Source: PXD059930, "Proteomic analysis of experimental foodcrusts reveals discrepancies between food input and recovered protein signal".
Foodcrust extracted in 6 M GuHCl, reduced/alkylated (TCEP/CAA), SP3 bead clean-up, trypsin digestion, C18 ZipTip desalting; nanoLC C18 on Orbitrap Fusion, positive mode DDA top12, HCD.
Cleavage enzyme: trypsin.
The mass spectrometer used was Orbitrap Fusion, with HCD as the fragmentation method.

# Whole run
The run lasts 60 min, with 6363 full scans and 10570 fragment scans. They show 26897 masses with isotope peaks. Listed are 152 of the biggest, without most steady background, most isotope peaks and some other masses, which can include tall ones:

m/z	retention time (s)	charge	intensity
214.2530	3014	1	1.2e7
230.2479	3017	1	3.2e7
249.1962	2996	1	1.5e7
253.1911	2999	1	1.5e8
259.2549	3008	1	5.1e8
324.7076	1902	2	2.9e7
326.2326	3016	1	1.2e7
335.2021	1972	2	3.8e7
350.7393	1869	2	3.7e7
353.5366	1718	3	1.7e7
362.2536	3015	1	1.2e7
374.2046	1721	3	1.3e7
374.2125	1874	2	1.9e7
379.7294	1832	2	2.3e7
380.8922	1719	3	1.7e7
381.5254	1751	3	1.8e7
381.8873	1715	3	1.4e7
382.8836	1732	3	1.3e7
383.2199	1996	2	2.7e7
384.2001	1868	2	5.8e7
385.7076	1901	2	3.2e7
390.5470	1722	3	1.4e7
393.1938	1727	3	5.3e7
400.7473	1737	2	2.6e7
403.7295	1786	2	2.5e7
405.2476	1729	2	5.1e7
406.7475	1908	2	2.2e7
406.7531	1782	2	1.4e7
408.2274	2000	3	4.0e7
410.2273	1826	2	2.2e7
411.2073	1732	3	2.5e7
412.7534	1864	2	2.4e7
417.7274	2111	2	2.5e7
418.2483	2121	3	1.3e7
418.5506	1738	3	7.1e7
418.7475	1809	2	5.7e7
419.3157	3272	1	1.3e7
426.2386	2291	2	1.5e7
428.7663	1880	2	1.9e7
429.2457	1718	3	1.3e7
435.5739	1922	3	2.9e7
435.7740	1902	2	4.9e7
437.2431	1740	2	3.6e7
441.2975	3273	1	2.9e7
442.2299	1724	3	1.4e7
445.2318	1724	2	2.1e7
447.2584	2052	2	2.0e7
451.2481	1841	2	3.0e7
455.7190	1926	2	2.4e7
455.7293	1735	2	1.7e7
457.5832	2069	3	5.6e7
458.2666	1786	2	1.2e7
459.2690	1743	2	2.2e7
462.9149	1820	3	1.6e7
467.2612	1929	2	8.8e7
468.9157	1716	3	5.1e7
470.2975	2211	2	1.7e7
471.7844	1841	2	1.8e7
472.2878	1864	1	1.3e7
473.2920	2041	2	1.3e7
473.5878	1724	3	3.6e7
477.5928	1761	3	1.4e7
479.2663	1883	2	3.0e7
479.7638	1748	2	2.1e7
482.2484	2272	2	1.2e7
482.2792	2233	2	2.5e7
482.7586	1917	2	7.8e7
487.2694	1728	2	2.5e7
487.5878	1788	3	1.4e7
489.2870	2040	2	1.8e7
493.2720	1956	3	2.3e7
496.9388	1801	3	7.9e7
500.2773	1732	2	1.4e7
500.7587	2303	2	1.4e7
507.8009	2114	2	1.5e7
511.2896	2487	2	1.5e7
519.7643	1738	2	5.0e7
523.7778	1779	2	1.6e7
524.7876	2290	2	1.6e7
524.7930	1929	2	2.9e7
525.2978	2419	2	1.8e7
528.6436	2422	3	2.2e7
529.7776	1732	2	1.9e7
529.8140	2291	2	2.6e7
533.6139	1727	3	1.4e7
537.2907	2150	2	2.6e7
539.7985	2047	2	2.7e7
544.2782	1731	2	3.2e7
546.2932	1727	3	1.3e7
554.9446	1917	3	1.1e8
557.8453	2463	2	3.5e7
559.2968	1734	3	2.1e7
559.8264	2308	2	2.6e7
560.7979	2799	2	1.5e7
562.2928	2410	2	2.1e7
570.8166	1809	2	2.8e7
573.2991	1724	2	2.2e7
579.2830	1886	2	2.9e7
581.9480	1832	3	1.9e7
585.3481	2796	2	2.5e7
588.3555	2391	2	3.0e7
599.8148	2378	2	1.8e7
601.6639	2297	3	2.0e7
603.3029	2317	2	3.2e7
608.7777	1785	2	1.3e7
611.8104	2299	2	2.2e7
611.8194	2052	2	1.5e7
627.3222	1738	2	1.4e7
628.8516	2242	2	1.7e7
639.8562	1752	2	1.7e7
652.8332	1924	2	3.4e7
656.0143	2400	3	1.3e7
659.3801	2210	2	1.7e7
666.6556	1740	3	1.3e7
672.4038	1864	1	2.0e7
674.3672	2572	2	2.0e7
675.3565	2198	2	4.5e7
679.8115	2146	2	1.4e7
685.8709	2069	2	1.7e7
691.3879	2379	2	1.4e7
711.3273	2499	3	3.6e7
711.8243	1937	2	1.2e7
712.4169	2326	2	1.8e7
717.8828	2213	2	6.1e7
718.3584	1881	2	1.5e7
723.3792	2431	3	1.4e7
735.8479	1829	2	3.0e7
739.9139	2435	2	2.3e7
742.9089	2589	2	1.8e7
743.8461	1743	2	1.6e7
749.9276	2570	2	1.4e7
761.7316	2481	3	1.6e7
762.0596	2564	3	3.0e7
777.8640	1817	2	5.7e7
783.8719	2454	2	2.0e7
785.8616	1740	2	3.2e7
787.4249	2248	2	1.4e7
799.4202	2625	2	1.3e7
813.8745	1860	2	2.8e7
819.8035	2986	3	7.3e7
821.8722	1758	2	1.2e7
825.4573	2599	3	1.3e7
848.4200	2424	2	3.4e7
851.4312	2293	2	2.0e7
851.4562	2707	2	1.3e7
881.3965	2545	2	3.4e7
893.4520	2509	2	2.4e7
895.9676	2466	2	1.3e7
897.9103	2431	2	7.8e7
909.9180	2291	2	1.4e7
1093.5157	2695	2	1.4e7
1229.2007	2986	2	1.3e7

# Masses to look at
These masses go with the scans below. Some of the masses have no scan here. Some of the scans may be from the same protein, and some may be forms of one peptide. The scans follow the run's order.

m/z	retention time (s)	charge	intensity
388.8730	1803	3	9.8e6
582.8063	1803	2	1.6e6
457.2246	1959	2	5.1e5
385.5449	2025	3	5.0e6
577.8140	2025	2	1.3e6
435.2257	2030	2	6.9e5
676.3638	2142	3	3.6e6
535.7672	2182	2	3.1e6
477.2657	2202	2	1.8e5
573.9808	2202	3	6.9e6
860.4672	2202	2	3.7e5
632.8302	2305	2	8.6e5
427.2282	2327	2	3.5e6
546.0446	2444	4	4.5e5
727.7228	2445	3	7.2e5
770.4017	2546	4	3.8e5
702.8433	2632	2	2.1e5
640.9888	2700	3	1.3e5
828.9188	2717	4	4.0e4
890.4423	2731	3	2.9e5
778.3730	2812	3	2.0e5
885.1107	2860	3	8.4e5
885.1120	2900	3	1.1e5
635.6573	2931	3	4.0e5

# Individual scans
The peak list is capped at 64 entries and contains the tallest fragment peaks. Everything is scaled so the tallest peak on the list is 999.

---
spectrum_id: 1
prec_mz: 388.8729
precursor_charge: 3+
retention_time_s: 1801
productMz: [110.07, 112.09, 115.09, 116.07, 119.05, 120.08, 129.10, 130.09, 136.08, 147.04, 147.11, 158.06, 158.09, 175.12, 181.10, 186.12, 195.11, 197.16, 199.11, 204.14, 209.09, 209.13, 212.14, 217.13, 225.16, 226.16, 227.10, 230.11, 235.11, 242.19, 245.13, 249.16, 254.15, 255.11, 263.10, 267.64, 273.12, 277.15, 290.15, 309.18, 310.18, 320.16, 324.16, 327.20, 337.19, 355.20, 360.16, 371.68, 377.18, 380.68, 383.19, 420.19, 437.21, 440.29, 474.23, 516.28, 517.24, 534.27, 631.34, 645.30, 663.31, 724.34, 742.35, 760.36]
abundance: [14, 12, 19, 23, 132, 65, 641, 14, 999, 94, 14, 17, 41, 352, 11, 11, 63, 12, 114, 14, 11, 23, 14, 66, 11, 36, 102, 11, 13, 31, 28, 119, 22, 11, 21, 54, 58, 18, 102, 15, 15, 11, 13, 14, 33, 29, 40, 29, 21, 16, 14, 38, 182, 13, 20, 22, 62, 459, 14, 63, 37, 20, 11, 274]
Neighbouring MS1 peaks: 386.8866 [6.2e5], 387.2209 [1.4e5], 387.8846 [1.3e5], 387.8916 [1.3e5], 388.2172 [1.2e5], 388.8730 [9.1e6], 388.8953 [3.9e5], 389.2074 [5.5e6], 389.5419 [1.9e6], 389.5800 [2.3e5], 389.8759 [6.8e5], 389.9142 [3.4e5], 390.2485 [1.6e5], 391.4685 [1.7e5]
Ions assigned:
136.08 → imm Y
534.27 → y4
175.12 → y1
760.36 → y6
437.21 → y3
249.16 → a2
199.11 → internal PE-CO
227.10 → internal PE
290.15 → y2
217.13 → internal PF-CO
120.08 → imm F
645.30 → y5-H2O
517.24 → y4-NH3
273.12 → y2-NH3
267.64 → y4²⁺
158.09 → y1-NH3
360.16 → internal PFD
420.19 → y3-NH3
663.31 → y5
226.16 → internal KP
337.19 → internal KPE-H2O
242.19 → internal LK
355.20 → internal KPE
371.68 → y6-H2O²⁺
245.13 → internal PF
263.10 → internal FD
277.15 → b2
380.68 → y6²⁺
631.34 → b5
235.11 → internal FD-CO
324.16 → internal PEP
112.09 → imm R-NH3
209.09 → internal PE-H2O
742.35 → y6-H2O
Rank 1: YLKPEPFDR
Certainty: secure

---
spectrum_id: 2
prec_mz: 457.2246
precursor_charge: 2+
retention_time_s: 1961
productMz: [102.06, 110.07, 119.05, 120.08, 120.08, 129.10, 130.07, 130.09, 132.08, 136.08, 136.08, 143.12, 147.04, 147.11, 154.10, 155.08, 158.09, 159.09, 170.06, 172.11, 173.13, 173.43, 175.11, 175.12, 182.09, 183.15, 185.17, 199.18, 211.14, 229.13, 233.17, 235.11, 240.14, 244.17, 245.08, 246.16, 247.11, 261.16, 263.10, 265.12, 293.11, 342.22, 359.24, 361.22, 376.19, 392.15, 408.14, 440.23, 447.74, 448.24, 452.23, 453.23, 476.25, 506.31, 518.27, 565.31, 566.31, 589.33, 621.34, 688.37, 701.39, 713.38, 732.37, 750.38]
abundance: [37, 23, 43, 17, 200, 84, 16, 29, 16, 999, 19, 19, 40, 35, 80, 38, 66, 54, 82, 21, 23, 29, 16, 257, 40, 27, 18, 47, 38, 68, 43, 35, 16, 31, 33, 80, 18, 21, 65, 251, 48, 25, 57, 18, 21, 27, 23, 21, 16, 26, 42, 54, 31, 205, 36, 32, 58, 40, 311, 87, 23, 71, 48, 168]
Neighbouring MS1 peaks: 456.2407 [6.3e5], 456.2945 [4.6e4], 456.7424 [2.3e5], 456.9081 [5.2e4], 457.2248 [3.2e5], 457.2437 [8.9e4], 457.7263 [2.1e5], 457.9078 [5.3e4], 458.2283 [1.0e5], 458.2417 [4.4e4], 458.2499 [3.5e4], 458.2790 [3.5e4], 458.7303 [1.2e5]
Ions assigned:
136.08 → imm Y
621.34 → y5
175.12 → y1
265.12 → a2
506.31 → y4
120.08 → imm F
750.38 → y6
246.16 → y2
229.13 → y2-NH3
158.09 → y1-NH3
263.10 → internal DF
359.24 → y3
293.11 → b2
732.37 → y6-H2O
233.17 → internal FI-CO
102.06 → imm E
235.11 → internal DF-CO
245.08 → internal ED
392.15 → internal EDF
342.22 → y3-NH3
408.14 → b3
376.19 → internal DFI
261.16 → internal FI
Rank 1: YEDFIAR
Certainty: secure

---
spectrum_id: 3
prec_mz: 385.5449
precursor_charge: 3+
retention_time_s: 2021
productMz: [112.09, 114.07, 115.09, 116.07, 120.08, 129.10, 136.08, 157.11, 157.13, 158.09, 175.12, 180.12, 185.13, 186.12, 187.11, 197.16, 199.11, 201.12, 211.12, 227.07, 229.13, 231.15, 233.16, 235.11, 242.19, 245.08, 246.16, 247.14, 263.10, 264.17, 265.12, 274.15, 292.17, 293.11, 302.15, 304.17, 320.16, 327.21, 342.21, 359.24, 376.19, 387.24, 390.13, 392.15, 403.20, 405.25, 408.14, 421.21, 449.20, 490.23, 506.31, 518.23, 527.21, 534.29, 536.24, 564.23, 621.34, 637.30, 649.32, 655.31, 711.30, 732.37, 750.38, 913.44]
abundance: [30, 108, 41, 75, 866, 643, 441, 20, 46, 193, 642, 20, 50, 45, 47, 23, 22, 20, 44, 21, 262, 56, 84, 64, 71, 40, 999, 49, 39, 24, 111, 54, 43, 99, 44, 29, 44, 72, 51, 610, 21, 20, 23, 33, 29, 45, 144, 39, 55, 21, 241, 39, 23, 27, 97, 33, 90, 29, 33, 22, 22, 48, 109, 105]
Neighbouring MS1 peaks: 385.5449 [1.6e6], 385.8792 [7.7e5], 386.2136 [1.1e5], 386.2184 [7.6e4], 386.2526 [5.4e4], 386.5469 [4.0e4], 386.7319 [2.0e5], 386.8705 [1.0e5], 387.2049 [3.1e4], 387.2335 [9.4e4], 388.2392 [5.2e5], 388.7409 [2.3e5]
Against scan 2, the neutral mass is about 241.18 Da heavier. The peaks in common include scan 2's y1, y2, y3, y4, y5 and y6. Moved by the same mass: that scan's b2 to 534.29 (b4 here), b3 to 649.32 (b5 here).
Ions assigned:
246.16 → y2
120.08 → imm F
175.12 → y1
359.24 → y3
136.08 → imm Y
229.13 → y2-NH3
506.31 → y4
158.09 → y1-NH3
408.14 → internal YED
265.12 → internal YE-CO
750.38 → y6
913.44 → y7
293.11 → internal YE
536.24 → internal KYED
621.34 → y5
242.19 → b2
235.11 → internal DF-CO
342.21 → y3-NH3
185.13 → internal IA
732.37 → y6-H2O
157.13 → internal IA-CO
405.25 → b3
292.17 → internal KY
245.08 → internal ED
263.10 → internal DF
421.21 → internal KYE
649.32 → b5
392.15 → internal EDF
112.09 → imm R-NH3
403.20 → internal KYE-H2O
534.29 → b4
264.17 → internal KY-CO
390.13 → internal YED-H2O
227.07 → internal ED-H2O
376.19 → internal DFI
157.11 → y1-H2O
387.24 → b3-H2O
180.12 → y3²⁺
Rank 1: IKYEDFIAR
Certainty: secure

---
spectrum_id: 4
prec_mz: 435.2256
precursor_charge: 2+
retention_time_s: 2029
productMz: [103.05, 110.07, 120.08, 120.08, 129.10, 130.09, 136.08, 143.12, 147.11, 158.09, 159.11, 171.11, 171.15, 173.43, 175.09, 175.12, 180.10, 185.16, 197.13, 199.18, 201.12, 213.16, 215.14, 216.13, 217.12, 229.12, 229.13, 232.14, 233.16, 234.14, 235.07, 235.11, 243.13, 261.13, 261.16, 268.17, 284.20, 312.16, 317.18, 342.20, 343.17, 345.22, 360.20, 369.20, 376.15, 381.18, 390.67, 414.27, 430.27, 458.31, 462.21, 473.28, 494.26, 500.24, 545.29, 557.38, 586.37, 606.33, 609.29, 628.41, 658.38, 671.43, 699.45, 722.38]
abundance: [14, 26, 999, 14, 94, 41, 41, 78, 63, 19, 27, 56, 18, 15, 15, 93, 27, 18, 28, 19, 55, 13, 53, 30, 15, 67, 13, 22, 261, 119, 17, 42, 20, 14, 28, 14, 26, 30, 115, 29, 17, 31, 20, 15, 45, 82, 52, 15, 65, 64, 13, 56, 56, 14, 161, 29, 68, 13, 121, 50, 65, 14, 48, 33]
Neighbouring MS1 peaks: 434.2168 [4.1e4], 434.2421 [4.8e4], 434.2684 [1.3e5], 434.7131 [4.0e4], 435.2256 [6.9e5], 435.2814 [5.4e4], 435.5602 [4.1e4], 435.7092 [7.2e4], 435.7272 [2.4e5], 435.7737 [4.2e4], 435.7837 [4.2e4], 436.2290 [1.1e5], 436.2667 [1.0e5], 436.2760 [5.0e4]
Ions assigned:
120.08 → imm F
233.16 → a2
545.29 → y5-CH4SO
609.29 → y5
234.14 → y2
317.18 → y3-CH4SO
129.10 → y1-H2O
381.18 → y3
229.12 → internal LD
658.38 → y6-CH4SO
430.27 → y4-CH4SO
147.11 → y1
494.26 → y4
201.12 → internal LD-CO
376.15 → internal DLM[Oxidation]
130.09 → y1-NH3
722.38 → y6
216.13 → y2-H2O
342.20 → internal LDL
261.16 → b2
235.07 → internal M[Oxidation]S
217.12 → y2-NH3
261.13 → internal LM[Oxidation]
Rank 1: FLDLM[Oxidation]SK
Certainty: secure

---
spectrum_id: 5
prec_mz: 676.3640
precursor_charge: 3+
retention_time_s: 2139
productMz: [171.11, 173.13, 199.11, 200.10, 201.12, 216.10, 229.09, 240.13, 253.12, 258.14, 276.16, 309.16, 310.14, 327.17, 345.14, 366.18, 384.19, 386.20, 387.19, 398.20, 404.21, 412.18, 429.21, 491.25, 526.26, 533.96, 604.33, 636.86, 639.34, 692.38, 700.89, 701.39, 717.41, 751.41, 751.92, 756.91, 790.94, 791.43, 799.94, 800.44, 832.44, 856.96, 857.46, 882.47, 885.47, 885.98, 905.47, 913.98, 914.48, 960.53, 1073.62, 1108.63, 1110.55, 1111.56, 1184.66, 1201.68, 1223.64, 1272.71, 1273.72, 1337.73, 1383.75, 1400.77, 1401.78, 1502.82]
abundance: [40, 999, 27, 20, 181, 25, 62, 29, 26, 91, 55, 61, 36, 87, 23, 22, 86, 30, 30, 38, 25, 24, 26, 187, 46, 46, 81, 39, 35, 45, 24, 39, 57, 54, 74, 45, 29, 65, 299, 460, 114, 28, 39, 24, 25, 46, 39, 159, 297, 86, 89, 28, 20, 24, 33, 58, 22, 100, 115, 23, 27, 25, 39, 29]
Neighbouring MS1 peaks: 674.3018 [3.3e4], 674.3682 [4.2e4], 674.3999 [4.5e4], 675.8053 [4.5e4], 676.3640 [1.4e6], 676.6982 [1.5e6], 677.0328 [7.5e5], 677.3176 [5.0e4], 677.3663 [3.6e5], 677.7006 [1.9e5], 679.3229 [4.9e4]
Ions assigned:
173.13 → a2
800.44 → y14²⁺ 13C
799.94 → y14²⁺
914.48 → y17²⁺ 13C
491.25 → y4
201.12 → b2
913.98 → y17²⁺
1273.72 → y11 13C
832.44 → y7
1272.71 → y11
258.14 → b3
1073.62 → y9
327.17 → internal PTQ
960.53 → y8
604.33 → y5
751.92 → y13²⁺ 13C
791.43 → y14-NH3²⁺
229.09 → internal GGN
309.16 → internal PTQ-H2O
1201.68 → y10
717.41 → y6
276.16 → y2
751.41 → y13²⁺
885.98 → y16²⁺ 13C
526.26 → b6
692.38 → y12-NH3²⁺
171.11 → internal LG
1401.78 → y12 13C
905.47 → y17-NH3²⁺
636.86 → y11²⁺
701.39 → y12²⁺ 13C
857.46 → y15²⁺ 13C
398.20 → internal PTQA
639.34 → internal PTQAQL
1184.66 → y10-NH3
387.19 → y3-NH3
386.20 → y3-H2O
240.13 → b3-H2O
790.94 → y14-H2O²⁺
856.96 → y15²⁺
1383.75 → y12-NH3
199.11 → internal PT
429.21 → b5
1400.77 → y12
216.10 → internal SQ
404.21 → y3
885.47 → y16²⁺
700.89 → y12²⁺
412.18 → b5-NH3
345.14 → internal SQE
200.10 → internal QA
Rank 1: SLGGNPTQAQLKDIISQEK
Certainty: secure

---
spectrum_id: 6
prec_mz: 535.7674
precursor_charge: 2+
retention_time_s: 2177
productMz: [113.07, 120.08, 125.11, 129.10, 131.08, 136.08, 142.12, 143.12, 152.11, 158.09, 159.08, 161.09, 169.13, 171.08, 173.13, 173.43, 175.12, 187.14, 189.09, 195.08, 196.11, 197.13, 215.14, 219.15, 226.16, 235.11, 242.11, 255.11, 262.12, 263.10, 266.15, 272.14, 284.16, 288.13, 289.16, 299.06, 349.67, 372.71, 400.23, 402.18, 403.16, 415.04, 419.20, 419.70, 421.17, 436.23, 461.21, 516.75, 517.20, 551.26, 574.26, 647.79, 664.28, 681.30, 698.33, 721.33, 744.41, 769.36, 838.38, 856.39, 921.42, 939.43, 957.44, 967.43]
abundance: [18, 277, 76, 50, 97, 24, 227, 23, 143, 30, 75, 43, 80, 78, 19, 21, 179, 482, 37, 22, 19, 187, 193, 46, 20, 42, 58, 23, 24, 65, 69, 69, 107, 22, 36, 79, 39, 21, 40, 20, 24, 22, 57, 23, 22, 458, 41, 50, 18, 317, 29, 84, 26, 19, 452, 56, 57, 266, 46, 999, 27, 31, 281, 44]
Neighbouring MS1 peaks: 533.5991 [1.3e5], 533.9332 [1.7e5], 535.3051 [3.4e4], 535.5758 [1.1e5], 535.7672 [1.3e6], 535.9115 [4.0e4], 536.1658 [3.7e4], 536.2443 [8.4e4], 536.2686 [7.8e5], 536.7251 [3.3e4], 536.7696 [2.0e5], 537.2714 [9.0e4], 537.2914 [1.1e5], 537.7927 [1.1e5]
Ions assigned:
856.39 → y7
187.14 → a2
436.23 → y3
698.33 → y5
551.26 → y4
957.44 → y8
120.08 → imm F
769.36 → y6
215.14 → b2
197.13 → b2-H2O
175.12 → y1
284.16 → b3-H2O
131.08 → internal SA-CO
171.08 → internal TS-H2O
159.08 → internal SA
272.14 → y2-NH3
263.10 → internal FD
419.20 → y3-NH3
838.38 → y7-H2O
161.09 → internal TS-CO
235.11 → internal FD-CO
349.67 → y5²⁺
189.09 → internal TS
289.16 → y2
939.43 → y8-H2O
158.09 → y1-NH3
262.12 → internal FN
419.70 → y7-H2O²⁺
421.17 → internal SAFD
681.30 → y5-NH3
Rank 1: LTSAFDFNR
Certainty: secure

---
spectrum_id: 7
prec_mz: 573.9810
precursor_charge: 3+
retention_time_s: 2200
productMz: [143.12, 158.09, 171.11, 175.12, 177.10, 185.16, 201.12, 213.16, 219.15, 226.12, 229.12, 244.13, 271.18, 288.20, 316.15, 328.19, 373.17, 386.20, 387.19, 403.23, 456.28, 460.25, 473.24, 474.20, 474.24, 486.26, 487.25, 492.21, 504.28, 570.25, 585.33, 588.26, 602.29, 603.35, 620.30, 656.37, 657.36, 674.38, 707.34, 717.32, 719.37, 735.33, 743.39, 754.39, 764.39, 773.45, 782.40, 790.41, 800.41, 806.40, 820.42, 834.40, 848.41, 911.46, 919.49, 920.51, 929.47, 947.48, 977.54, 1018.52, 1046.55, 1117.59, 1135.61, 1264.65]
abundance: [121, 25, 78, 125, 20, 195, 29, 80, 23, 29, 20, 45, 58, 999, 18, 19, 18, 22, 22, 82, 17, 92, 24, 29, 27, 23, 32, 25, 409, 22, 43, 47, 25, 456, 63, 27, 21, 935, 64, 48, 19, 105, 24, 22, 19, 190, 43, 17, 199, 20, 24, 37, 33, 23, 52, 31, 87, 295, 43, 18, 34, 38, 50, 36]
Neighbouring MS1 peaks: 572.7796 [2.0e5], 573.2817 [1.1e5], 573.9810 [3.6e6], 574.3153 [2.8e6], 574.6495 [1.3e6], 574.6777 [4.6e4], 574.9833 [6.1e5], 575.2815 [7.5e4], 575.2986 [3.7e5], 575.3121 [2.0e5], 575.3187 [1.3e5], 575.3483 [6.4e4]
Ions assigned:
288.20 → y2
674.38 → y6
603.35 → y5
504.28 → y4
947.48 → b9
800.41 → b8
185.16 → a2
773.45 → y7
175.12 → y1
143.12 → internal VA-CO
929.47 → b9-H2O
403.23 → y3
213.16 → b2
171.11 → internal VA
271.18 → y2-NH3
919.49 → a9
1135.61 → y11
244.13 → y4-NH3²⁺
782.40 → b8-H2O
585.33 → b5
977.54 → y9
1117.59 → b11
1264.65 → y12
1046.55 → b10
487.25 → y4-NH3
201.12 → internal VT
656.37 → y6-H2O
474.24 → b9²⁺
158.09 → y1-NH3
743.39 → b7
486.26 → internal LDKE
387.19 → internal AVTD
754.39 → y14²⁺
386.20 → y3-NH3
657.36 → y6-NH3
229.12 → internal LD
328.19 → b3
373.17 → internal DKE
316.15 → internal VTD
456.28 → b4
Rank 1: VLDKEGTGFVAVTDLR
Certainty: secure

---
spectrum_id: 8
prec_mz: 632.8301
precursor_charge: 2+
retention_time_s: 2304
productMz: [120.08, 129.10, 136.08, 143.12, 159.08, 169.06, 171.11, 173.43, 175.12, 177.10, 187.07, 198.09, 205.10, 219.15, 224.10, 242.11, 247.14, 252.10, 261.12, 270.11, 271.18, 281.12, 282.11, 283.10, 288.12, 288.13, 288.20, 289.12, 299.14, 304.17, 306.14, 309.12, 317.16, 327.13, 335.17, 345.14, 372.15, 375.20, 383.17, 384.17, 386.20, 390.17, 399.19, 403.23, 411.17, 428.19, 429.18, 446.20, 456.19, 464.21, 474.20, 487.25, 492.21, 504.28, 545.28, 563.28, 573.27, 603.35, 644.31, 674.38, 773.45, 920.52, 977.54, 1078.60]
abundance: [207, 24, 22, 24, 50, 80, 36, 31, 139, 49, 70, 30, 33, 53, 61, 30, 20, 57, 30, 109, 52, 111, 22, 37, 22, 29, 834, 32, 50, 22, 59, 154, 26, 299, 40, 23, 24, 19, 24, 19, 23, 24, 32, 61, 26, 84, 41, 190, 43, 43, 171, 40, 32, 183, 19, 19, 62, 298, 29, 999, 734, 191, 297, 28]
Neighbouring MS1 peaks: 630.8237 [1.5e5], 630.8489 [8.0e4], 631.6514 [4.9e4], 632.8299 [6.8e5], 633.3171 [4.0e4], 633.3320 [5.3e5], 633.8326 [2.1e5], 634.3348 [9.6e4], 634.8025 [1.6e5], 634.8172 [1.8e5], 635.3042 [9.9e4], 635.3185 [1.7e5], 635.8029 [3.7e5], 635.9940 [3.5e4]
Against scan 7, this peptide measures about 455.28 Da lighter. Shared peaks include that scan's y1, y2, y3, y4, y5, y6, y7 and y9. Moved by the same mass: scan 7's b7 to 288.12 (b3 here), b8 to 345.14 (b4 here), b9 to 492.21 (b5 here).
Ions assigned:
674.38 → y6
288.20 → y2
773.45 → y7
327.13 → b4-H2O
603.35 → y5
977.54 → y9
120.08 → imm F
920.52 → y8
504.28 → y4
474.20 → b5-H2O
175.12 → y1
270.11 → b3-H2O
169.06 → b2-H2O
187.07 → b2
573.27 → b6-H2O
403.23 → y3
306.14 → internal TGF
219.15 → internal FV-CO
271.18 → y2-NH3
159.08 → a2
177.10 → internal GF-CO
464.21 → a5
487.25 → y4-NH3
171.11 → internal VA
205.10 → internal GF
492.21 → b5
644.31 → b7-H2O
288.13 → internal TGF-H2O
1078.60 → y10
143.12 → internal VA-CO
386.20 → y3-NH3
345.14 → b4
288.12 → b3
304.17 → internal GFV
247.14 → internal FV
375.20 → internal GFVA
Rank 1: EGTGFVAVTDLR
Certainty: secure

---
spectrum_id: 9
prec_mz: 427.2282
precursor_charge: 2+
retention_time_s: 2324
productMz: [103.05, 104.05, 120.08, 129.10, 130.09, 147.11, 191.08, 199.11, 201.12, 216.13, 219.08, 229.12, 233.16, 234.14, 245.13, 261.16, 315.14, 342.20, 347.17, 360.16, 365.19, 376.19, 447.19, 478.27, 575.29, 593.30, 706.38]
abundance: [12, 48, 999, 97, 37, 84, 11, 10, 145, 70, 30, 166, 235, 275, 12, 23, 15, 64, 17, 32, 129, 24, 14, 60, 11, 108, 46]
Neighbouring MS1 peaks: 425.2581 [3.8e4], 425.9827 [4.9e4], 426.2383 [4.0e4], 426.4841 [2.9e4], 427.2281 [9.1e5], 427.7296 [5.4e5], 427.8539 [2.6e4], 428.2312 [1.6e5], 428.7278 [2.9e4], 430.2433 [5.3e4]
Relative to scan 4, the neutral mass is about 15.99 Da lighter. Shared peaks include scan 4's b2, y1 and y2. Shifted by that mass: scan 4's y3 to 365.19, y4 to 478.27, y5 to 593.30, y6 to 706.38.
Ions assigned:
120.08 → imm F
234.14 → y2
233.16 → a2
229.12 → internal LD
201.12 → internal LD-CO
365.19 → y3
593.30 → y5
129.10 → y1-H2O
147.11 → y1
216.13 → y2-H2O
342.20 → internal LDL
478.27 → y4
104.05 → imm M
706.38 → y6
130.09 → y1-NH3
360.16 → internal DLM
219.08 → internal MS
376.19 → b3
261.16 → b2
347.17 → y3-H2O
447.19 → internal DLMS
245.13 → internal LM
191.08 → internal MS-CO
575.29 → y5-H2O
Rank 1: FLDLMSK
Certainty: secure

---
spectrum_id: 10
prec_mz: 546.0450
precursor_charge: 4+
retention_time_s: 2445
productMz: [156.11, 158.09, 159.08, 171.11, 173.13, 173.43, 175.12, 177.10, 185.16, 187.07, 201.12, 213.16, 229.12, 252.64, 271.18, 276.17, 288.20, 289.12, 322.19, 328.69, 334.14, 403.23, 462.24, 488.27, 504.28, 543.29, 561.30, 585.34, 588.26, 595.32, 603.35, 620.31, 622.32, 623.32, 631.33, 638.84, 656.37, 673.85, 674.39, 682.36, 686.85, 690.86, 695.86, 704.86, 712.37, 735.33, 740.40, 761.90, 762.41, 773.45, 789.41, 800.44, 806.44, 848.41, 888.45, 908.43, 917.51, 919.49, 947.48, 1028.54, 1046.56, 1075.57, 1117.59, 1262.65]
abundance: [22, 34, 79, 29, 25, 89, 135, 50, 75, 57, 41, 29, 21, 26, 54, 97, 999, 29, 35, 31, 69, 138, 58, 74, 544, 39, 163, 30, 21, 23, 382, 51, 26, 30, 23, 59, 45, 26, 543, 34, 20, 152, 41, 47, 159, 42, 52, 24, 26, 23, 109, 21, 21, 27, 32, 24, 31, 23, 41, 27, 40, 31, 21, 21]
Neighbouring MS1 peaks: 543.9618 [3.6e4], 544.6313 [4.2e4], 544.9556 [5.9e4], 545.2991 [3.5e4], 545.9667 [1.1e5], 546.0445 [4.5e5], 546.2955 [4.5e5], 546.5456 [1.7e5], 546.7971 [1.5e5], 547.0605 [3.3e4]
Relative to scan 7, the neutral mass is about 461.23 Da heavier. Recurring here: that scan's y1, y2, y3, y4, y5 and y7. Moved by the same mass, divided by the ion's charge: that scan's b2 to 674.39 (b6 here), b3 to 789.41 (b7 here), b4 to 917.51 (b8 here), b5 to 1046.56 (b9 here), b9²⁺ to 704.86 (b13²⁺ here).
Ions assigned:
288.20 → y2
504.28 → y4
674.39 → b6
603.35 → y5
561.30 → b5
403.23 → y3
175.12 → y1
789.41 → b7
276.17 → internal FK
159.08 → a2
185.16 → internal VL-CO
334.14 → b3
462.24 → b4
187.07 → b2
271.18 → y2-NH3
704.86 → b13²⁺
656.37 → b6-H2O
201.12 → internal VT
695.86 → b13-H2O²⁺
947.48 → b18²⁺
1046.56 → b9
543.29 → b5-H2O
158.09 → y1-NH3
328.69 → b6-H2O²⁺
917.51 → b8
585.34 → y5-H2O
171.11 → internal VA
213.16 → internal VL
1028.54 → b9-H2O
622.32 → b12-H2O²⁺
252.64 → y4²⁺
173.13 → internal VT-CO
773.45 → y7
631.33 → b12²⁺
1117.59 → y11-H2O
229.12 → internal LD
Rank 1: DAFKVLDKEGTGFVAVTDLR
Certainty: secure

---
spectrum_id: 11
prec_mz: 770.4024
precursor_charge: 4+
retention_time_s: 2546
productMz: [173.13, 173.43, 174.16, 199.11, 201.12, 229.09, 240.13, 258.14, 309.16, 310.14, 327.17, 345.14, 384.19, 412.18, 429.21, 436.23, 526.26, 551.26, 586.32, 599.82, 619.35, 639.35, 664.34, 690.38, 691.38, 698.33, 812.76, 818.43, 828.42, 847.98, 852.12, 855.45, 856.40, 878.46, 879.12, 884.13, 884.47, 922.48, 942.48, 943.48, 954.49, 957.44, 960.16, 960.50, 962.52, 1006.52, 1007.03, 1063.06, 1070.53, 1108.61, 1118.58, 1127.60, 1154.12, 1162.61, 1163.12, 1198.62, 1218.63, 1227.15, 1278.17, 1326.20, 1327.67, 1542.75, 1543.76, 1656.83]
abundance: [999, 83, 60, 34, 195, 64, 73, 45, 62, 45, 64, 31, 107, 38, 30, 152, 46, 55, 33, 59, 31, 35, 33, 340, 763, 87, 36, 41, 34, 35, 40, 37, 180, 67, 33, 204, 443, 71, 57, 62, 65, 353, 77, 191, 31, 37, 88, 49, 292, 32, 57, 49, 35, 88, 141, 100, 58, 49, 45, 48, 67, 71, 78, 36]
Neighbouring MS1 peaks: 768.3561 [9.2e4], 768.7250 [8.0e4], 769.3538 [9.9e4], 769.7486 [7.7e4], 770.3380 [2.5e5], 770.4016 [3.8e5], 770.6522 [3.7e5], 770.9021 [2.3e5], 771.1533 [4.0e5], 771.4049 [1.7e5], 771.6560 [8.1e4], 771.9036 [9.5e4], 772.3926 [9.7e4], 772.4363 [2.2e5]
Against scan 5, this peptide measures about 1051.51 Da heavier. Recurring here: scan 5's b2, b3, b5 and b6. Moved by the same mass, divided by the ion's charge: that scan's y2 to 1327.67 (y11 here), y4 to 1542.75 (y13 here), y11²⁺ to 1162.61 (y20²⁺ here).
Ions assigned:
173.13 → a2
884.47 → y23³⁺ 13C
957.44 → y8
1070.53 → y9
884.13 → y23³⁺
201.12 → b2
960.50 → y26³⁺ 13C
856.40 → y7
436.23 → y3
1163.12 → y20²⁺ 13C
1198.62 → y10
1162.61 → y20²⁺
1007.03 → y17²⁺ 13C
698.33 → y5
1543.76 → y13 13C
960.16 → y26³⁺
240.13 → b3-H2O
1542.75 → y13
1327.67 → y11
229.09 → internal GGN
327.17 → internal PTQ
309.16 → internal PTQ-H2O
599.82 → y10²⁺
1118.58 → y19-NH3²⁺
942.48 → y16²⁺
551.26 → y4
1063.06 → y18²⁺
526.26 → b6
258.14 → b3
412.18 → b5-NH3
1006.52 → y17²⁺
639.35 → internal PTQAQL
199.11 → internal PT
828.42 → y14²⁺
664.34 → y11²⁺
345.14 → internal SQE
429.21 → b5
Rank 1: SLGGNPTQAQLKDIISQEKLTSAFDFNR
Certainty: secure

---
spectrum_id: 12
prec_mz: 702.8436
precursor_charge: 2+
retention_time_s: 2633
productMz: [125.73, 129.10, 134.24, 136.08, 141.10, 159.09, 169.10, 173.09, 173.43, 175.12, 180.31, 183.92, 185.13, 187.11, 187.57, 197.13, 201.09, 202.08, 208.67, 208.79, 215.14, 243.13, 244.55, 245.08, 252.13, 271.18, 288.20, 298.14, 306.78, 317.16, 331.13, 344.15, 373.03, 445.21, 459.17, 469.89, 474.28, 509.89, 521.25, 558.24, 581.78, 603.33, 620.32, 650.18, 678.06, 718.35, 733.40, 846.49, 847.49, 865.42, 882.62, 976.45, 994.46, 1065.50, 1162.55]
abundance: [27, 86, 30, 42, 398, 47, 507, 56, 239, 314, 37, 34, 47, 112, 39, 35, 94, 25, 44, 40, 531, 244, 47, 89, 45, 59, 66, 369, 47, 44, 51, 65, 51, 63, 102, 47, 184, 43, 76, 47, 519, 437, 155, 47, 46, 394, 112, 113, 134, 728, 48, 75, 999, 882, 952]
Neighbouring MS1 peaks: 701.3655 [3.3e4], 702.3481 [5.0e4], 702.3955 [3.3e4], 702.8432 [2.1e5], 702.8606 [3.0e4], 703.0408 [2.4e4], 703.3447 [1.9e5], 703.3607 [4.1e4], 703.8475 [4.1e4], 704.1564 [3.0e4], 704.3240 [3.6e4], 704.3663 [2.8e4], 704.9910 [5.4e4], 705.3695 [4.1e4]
Ions assigned:
994.46 → y7
1162.55 → y9
1065.50 → y8
865.42 → y6
215.14 → a2
581.78 → y9²⁺
169.10 → internal PA
603.33 → y4
141.10 → internal PA-CO
718.35 → y5
298.14 → internal EPA
175.12 → y1
243.13 → b2
474.28 → y3
201.09 → internal AE
245.08 → internal DE
976.45 → y7-H2O
288.20 → y2
445.21 → internal PAEF
271.18 → y2-NH3
173.09 → internal AE-CO
159.09 → imm W
Rank 1: LEPAEFDEWIR
Certainty: secure

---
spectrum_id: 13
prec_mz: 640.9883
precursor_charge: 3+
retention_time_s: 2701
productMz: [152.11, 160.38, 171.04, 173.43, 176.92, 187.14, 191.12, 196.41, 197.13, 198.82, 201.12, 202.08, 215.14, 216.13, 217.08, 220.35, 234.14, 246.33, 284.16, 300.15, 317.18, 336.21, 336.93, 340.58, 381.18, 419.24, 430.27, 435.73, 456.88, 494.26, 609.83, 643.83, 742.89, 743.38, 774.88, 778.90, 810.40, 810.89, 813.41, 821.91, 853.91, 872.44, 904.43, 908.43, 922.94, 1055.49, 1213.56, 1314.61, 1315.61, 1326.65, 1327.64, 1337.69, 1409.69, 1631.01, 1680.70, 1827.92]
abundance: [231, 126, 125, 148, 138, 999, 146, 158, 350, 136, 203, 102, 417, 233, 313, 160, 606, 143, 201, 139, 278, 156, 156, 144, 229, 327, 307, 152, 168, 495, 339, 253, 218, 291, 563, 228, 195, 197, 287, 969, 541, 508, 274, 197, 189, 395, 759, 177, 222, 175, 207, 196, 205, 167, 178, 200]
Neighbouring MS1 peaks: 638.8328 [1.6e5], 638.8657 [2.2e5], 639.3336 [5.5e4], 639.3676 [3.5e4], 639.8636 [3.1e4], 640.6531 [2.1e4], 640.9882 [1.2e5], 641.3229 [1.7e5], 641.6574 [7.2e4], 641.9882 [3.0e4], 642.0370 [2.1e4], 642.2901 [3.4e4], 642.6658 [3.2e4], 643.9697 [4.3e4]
Compared with scan 4, the neutral mass is about 1051.51 Da heavier. Recurring here: that scan's y2, y3 and y4.
Ions assigned:
187.14 → a2
821.91 → y14-CH4SO²⁺
234.14 → y2
774.88 → y12²⁺
853.91 → y14²⁺
872.44 → y15-CH4SO²⁺
494.26 → y4
215.14 → b2
197.13 → b2-H2O
430.27 → y4-CH4SO
317.18 → y3-CH4SO
904.43 → y15²⁺
643.83 → y10²⁺
216.13 → y2-H2O
381.18 → y3
1409.69 → b12-H2O
284.16 → b3-H2O
1337.69 → y11-CH4SO
810.40 → y13²⁺
Rank 1: LTSAFDFNRFLDLM[Oxidation]SK
Certainty: secure

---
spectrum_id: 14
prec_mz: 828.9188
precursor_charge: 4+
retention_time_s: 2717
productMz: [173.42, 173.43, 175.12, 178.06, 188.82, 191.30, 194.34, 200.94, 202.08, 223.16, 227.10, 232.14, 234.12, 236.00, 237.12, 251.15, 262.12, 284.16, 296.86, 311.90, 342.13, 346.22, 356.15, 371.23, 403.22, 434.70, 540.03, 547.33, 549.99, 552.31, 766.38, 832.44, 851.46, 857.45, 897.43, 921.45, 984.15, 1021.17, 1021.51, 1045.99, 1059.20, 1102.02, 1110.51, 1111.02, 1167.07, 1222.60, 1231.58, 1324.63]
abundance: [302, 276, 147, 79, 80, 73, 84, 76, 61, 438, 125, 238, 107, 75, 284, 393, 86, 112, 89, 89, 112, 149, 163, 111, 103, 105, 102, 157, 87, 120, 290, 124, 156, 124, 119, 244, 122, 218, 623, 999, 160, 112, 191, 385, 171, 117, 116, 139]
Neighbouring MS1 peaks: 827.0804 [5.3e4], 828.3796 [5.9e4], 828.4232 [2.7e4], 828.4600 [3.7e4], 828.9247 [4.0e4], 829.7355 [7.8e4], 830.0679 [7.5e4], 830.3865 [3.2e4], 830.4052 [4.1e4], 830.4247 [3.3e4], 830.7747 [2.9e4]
Ions assigned:
1045.99 → y18²⁺
1021.51 → y27³⁺ 13C
223.16 → a2
251.15 → b2
1111.02 → y19²⁺ 13C
766.38 → y13²⁺
232.14 → y2
1021.17 → y27³⁺
1110.51 → y19²⁺
851.46 → b8
346.22 → b3-H2O
175.12 → y1
227.10 → internal EP
552.31 → b5
1222.60 → y21-NH3²⁺
371.23 → internal EKL
Rank 1: HILTSIGEKLEPAEFDEWIREVEVGSDGR at M+1
Certainty: probable

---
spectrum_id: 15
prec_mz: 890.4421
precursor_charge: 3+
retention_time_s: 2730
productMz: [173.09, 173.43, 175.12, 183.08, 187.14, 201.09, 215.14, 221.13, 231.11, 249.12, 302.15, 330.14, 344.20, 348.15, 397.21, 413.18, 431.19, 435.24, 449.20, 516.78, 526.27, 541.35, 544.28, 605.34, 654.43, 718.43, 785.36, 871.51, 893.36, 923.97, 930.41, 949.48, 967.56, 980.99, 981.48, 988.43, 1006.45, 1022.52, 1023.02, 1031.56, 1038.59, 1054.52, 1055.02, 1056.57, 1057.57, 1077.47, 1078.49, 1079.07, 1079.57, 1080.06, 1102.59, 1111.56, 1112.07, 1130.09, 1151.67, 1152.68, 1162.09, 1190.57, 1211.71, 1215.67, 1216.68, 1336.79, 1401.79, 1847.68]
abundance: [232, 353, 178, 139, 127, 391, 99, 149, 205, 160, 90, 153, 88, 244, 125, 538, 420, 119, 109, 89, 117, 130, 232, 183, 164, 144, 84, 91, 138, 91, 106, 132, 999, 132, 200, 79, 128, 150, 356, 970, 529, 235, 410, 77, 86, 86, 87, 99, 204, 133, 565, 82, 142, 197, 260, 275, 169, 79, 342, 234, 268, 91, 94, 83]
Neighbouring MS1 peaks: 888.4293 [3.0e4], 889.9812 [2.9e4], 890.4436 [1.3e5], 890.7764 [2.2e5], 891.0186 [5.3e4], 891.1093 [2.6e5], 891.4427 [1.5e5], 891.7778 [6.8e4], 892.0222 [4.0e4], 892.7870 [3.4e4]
Ions assigned:
967.56 → y9-CH4SO
1031.56 → y9
1102.59 → y10
1038.59 → y10-CH4SO
431.19 → b4-H2O
1055.02 → y19²⁺ 13C
201.09 → b2
1023.02 → y19-CH4SO²⁺ 13C
1152.68 → y11-CH4SO 13C
1216.68 → y11 13C
1151.67 → y11-CH4SO
348.15 → b3
1054.52 → y19²⁺
1215.67 → y11
544.28 → b5-H2O
173.09 → a2
981.48 → y18²⁺ 13C
605.34 → y5
175.12 → y1
654.43 → y6-CH4SO
330.14 → b3-H2O
1022.52 → y19-CH4SO²⁺
718.43 → y6
183.08 → b2-H2O
980.99 → y18²⁺
541.35 → y5-CH4SO
435.24 → y3
449.20 → b4
1336.79 → y13-CH4SO
Rank 1: EAFTLFDTDNDGKIAPSELGILM[Oxidation]R
Certainty: secure

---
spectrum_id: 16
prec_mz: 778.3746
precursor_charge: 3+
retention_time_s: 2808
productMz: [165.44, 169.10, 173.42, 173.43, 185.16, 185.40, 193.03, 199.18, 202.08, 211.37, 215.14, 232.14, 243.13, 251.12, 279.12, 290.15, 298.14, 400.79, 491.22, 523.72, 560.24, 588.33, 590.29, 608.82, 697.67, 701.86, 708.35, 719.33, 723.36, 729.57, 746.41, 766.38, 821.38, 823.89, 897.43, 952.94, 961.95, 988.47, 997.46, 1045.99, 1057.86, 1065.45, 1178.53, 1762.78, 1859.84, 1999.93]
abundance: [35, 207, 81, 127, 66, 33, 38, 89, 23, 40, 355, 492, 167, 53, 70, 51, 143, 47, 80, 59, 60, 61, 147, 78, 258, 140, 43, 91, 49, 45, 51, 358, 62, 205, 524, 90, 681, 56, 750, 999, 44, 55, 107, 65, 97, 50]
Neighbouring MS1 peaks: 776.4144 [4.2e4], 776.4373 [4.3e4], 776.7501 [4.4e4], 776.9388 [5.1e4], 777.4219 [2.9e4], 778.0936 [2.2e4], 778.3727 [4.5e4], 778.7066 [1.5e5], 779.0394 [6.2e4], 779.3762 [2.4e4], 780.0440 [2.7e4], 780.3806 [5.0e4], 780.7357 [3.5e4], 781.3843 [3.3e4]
Ions assigned:
1045.99 → y18²⁺
997.46 → y17²⁺
961.95 → y16²⁺
897.43 → y15²⁺
232.14 → y2
766.38 → y13²⁺
215.14 → a2
697.67 → y18³⁺
169.10 → internal PA
823.89 → y14²⁺
243.13 → b2
590.29 → y6
298.14 → internal EPA
701.86 → y12²⁺
719.33 → y7
952.94 → y16-H2O²⁺
491.22 → y5
608.82 → y11²⁺
560.24 → internal PAEFD
Rank 1: LEPAEFDEWIREVEVGSDGR
Certainty: secure

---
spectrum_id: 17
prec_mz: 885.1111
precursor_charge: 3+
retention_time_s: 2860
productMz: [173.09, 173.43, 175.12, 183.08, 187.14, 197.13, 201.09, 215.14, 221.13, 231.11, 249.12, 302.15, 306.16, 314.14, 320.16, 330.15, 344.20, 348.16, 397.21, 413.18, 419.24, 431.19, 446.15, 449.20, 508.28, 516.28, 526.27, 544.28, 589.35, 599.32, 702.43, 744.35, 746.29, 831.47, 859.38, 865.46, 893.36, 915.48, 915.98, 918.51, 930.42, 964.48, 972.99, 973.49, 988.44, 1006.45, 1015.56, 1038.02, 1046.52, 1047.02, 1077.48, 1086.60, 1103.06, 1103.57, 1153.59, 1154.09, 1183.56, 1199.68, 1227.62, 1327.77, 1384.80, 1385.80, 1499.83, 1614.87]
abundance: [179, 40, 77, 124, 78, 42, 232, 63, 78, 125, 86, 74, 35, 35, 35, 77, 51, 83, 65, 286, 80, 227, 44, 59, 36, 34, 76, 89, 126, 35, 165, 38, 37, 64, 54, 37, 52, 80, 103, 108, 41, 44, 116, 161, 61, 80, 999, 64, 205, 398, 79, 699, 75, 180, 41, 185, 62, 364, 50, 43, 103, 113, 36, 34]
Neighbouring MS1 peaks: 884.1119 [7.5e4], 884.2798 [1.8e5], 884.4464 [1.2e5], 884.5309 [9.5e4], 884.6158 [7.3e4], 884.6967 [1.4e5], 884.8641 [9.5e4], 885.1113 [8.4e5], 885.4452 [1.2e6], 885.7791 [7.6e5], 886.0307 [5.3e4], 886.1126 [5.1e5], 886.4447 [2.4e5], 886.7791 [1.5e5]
Relative to scan 15, this peptide measures about 15.99 Da lighter. Shared peaks include scan 15's b2, b3, b4 and y1. Shifted by that mass: scan 15's y3 to 419.24, y5 to 589.35, y6 to 702.43, y9 to 1015.56, y10 to 1086.60.
Ions assigned:
1015.56 → y9
1086.60 → y10
1047.02 → y19²⁺ 13C
1199.68 → y11
201.09 → b2
431.19 → b4-H2O
1046.52 → y19²⁺
1103.57 → y20²⁺ 13C
173.09 → a2
702.43 → y6
973.49 → y18²⁺ 13C
589.35 → y5
231.11 → internal FT-H2O
183.08 → b2-H2O
972.99 → y18²⁺
1385.80 → y13 13C
918.51 → y8
915.98 → y17²⁺ 13C
1384.80 → y13
544.28 → b5-H2O
249.12 → internal FT
348.16 → b3
419.24 → y3
915.48 → y17²⁺
221.13 → internal FT-CO
187.14 → internal TL-CO
330.15 → b3-H2O
175.12 → y1
1103.06 → y20²⁺
831.47 → y7
1038.02 → y19-NH3²⁺
215.14 → internal TL
449.20 → b4
964.48 → y18-NH3²⁺
446.15 → internal DTDN
1327.77 → y12
197.13 → internal TL-H2O
1153.59 → y21²⁺
508.28 → y9²⁺
1499.83 → y14
306.16 → y2
314.14 → internal PSE
320.16 → a3
Rank 1: EAFTLFDTDNDGKIAPSELGILMR
Certainty: secure

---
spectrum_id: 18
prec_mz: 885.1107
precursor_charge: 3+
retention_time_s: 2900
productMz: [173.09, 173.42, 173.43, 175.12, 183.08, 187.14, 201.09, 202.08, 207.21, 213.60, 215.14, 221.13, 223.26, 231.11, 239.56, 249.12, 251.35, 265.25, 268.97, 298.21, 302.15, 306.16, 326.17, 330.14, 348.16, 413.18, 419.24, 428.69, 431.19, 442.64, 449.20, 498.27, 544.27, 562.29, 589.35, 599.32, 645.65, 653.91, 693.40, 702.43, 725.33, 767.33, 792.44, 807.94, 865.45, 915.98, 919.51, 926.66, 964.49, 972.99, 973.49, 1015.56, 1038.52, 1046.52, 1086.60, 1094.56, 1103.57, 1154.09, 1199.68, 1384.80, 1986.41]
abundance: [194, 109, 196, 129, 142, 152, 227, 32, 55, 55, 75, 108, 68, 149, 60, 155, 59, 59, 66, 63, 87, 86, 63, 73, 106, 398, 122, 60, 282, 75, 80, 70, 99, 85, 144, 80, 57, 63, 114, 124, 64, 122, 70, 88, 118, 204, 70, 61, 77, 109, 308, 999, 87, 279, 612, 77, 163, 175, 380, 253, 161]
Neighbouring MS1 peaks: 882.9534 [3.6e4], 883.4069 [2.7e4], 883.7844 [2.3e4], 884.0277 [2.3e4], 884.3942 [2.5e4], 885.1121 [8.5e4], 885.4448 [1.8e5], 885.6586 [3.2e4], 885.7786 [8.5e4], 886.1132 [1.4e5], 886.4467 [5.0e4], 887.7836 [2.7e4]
The same precursor as scan 17. The peaks in common include scan 17's y5, y6, y9, y10, y11, y13, y18²⁺ and y19²⁺.
Ions assigned:
1015.56 → y9
1086.60 → y10
1199.68 → y11
431.19 → b4-H2O
1046.52 → y19²⁺
1384.80 → y13
201.09 → b2
173.09 → a2
249.12 → internal FT
187.14 → internal TL-CO
231.11 → internal FT-H2O
589.35 → y5
183.08 → b2-H2O
175.12 → y1
702.43 → y6
419.24 → y3
972.99 → y18²⁺
221.13 → internal FT-CO
348.16 → b3
544.27 → b5-H2O
306.16 → y2
562.29 → b5
449.20 → b4
1094.56 → y20-NH3²⁺
215.14 → internal TL
330.14 → b3-H2O
Rank 1: EAFTLFDTDNDGKIAPSELGILMR
Certainty: secure

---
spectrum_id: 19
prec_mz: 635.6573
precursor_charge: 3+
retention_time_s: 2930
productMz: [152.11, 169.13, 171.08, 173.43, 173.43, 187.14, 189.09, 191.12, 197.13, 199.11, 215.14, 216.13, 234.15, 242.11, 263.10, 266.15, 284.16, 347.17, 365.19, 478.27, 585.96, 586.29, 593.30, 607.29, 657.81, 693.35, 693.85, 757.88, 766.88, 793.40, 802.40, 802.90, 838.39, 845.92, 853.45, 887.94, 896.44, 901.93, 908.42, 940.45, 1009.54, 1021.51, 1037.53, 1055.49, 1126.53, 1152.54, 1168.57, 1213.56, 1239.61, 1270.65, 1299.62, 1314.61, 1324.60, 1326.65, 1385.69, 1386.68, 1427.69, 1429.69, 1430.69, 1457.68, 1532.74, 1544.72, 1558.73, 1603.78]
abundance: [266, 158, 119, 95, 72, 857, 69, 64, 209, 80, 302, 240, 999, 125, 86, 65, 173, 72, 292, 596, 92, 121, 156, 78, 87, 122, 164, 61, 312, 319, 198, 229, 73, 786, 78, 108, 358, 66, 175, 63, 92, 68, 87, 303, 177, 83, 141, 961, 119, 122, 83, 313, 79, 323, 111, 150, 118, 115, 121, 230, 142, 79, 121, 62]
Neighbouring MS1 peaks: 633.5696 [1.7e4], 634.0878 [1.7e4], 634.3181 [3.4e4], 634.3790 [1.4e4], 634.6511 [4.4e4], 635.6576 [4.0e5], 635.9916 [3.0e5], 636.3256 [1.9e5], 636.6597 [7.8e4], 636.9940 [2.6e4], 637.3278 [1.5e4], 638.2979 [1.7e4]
Against scan 13, this peptide measures about 15.99 Da lighter. The peaks in common include that scan's b2 and y2. Shifted by that mass, divided by the ion's charge: that scan's y3 to 365.19, y4 to 478.27, y12²⁺ to 766.88, y13²⁺ to 802.40, y14²⁺ to 845.92.
Ions assigned:
234.15 → y2
187.14 → a2
845.92 → y14²⁺
478.27 → y4
896.44 → y15²⁺
793.40 → y13-H2O²⁺
766.88 → y12²⁺
215.14 → b2
365.19 → y3
216.13 → y2-H2O
802.90 → y13²⁺ 13C
197.13 → b2-H2O
802.40 → y13²⁺
284.16 → b3-H2O
693.85 → y11²⁺ 13C
593.30 → y5
1386.68 → y11 13C
693.35 → y11²⁺
1270.65 → y10
171.08 → internal TS-H2O
1427.69 → b12
1385.69 → y11
263.10 → internal FD
853.45 → y7
347.17 → y3-H2O
189.09 → internal TS
757.88 → y12-H2O²⁺
Rank 1: LTSAFDFNRFLDLMSK
Certainty: secure

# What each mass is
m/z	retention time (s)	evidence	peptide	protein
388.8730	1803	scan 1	YLKPEPFDR	EF-hand domain-containing protein (A0A0J8CV90)
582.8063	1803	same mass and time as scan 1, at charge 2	YLKPEPFDR	EF-hand domain-containing protein (A0A0J8CV90)
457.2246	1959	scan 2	YEDFIAR	EF-hand domain-containing protein (A0A0J8CV90)
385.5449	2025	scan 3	IKYEDFIAR	EF-hand domain-containing protein (A0A0J8CV90)
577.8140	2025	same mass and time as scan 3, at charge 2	IKYEDFIAR	EF-hand domain-containing protein (A0A0J8CV90)
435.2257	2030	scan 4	FLDLM[Oxidation]SK	EF-hand domain-containing protein (A0A0J8CV90)
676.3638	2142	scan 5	SLGGNPTQAQLKDIISQEK	EF-hand domain-containing protein (A0A0J8CV90)
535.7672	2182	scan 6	LTSAFDFNR	EF-hand domain-containing protein (A0A0J8CV90)
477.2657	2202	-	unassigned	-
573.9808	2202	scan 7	VLDKEGTGFVAVTDLR	EF-hand domain-containing protein (A0A0J8CV90)
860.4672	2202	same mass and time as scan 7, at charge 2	VLDKEGTGFVAVTDLR	EF-hand domain-containing protein (A0A0J8CV90)
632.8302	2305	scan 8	EGTGFVAVTDLR	EF-hand domain-containing protein (A0A0J8CV90)
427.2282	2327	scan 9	FLDLMSK	EF-hand domain-containing protein (A0A0J8CV90)
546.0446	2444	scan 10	DAFKVLDKEGTGFVAVTDLR	EF-hand domain-containing protein (A0A0J8CV90)
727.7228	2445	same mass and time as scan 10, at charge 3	DAFKVLDKEGTGFVAVTDLR	EF-hand domain-containing protein (A0A0J8CV90)
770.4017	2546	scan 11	SLGGNPTQAQLKDIISQEKLTSAFDFNR	EF-hand domain-containing protein (A0A0J8CV90)
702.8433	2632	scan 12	LEPAEFDEWIR	EF-hand domain-containing protein (A0A0J8CV90)
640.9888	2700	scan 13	LTSAFDFNRFLDLM[Oxidation]SK	EF-hand domain-containing protein (A0A0J8CV90)
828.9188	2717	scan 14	HILTSIGEKLEPAEFDEWIREVEVGSDGR at M+1	EF-hand domain-containing protein (A0A0J8CV90)
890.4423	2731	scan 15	EAFTLFDTDNDGKIAPSELGILM[Oxidation]R	EF-hand domain-containing protein (A0A0J8CV90)
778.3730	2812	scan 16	LEPAEFDEWIREVEVGSDGR	EF-hand domain-containing protein (A0A0J8CV90)
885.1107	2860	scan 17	EAFTLFDTDNDGKIAPSELGILMR	EF-hand domain-containing protein (A0A0J8CV90)
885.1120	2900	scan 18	EAFTLFDTDNDGKIAPSELGILMR	EF-hand domain-containing protein (A0A0J8CV90)
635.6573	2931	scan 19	LTSAFDFNRFLDLMSK	EF-hand domain-containing protein (A0A0J8CV90)

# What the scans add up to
- Scans 1, 2, 3, 4, 5, 6, 7, 8, 9, 10, 11, 12, 13, 14, 15, 16, 17, 18 and 19: 15 peptides of EF-hand domain-containing protein (BVRB_3g055710, A0A0J8CV90). These scans cover residues 15-82 and 86-143 of its 147 residues.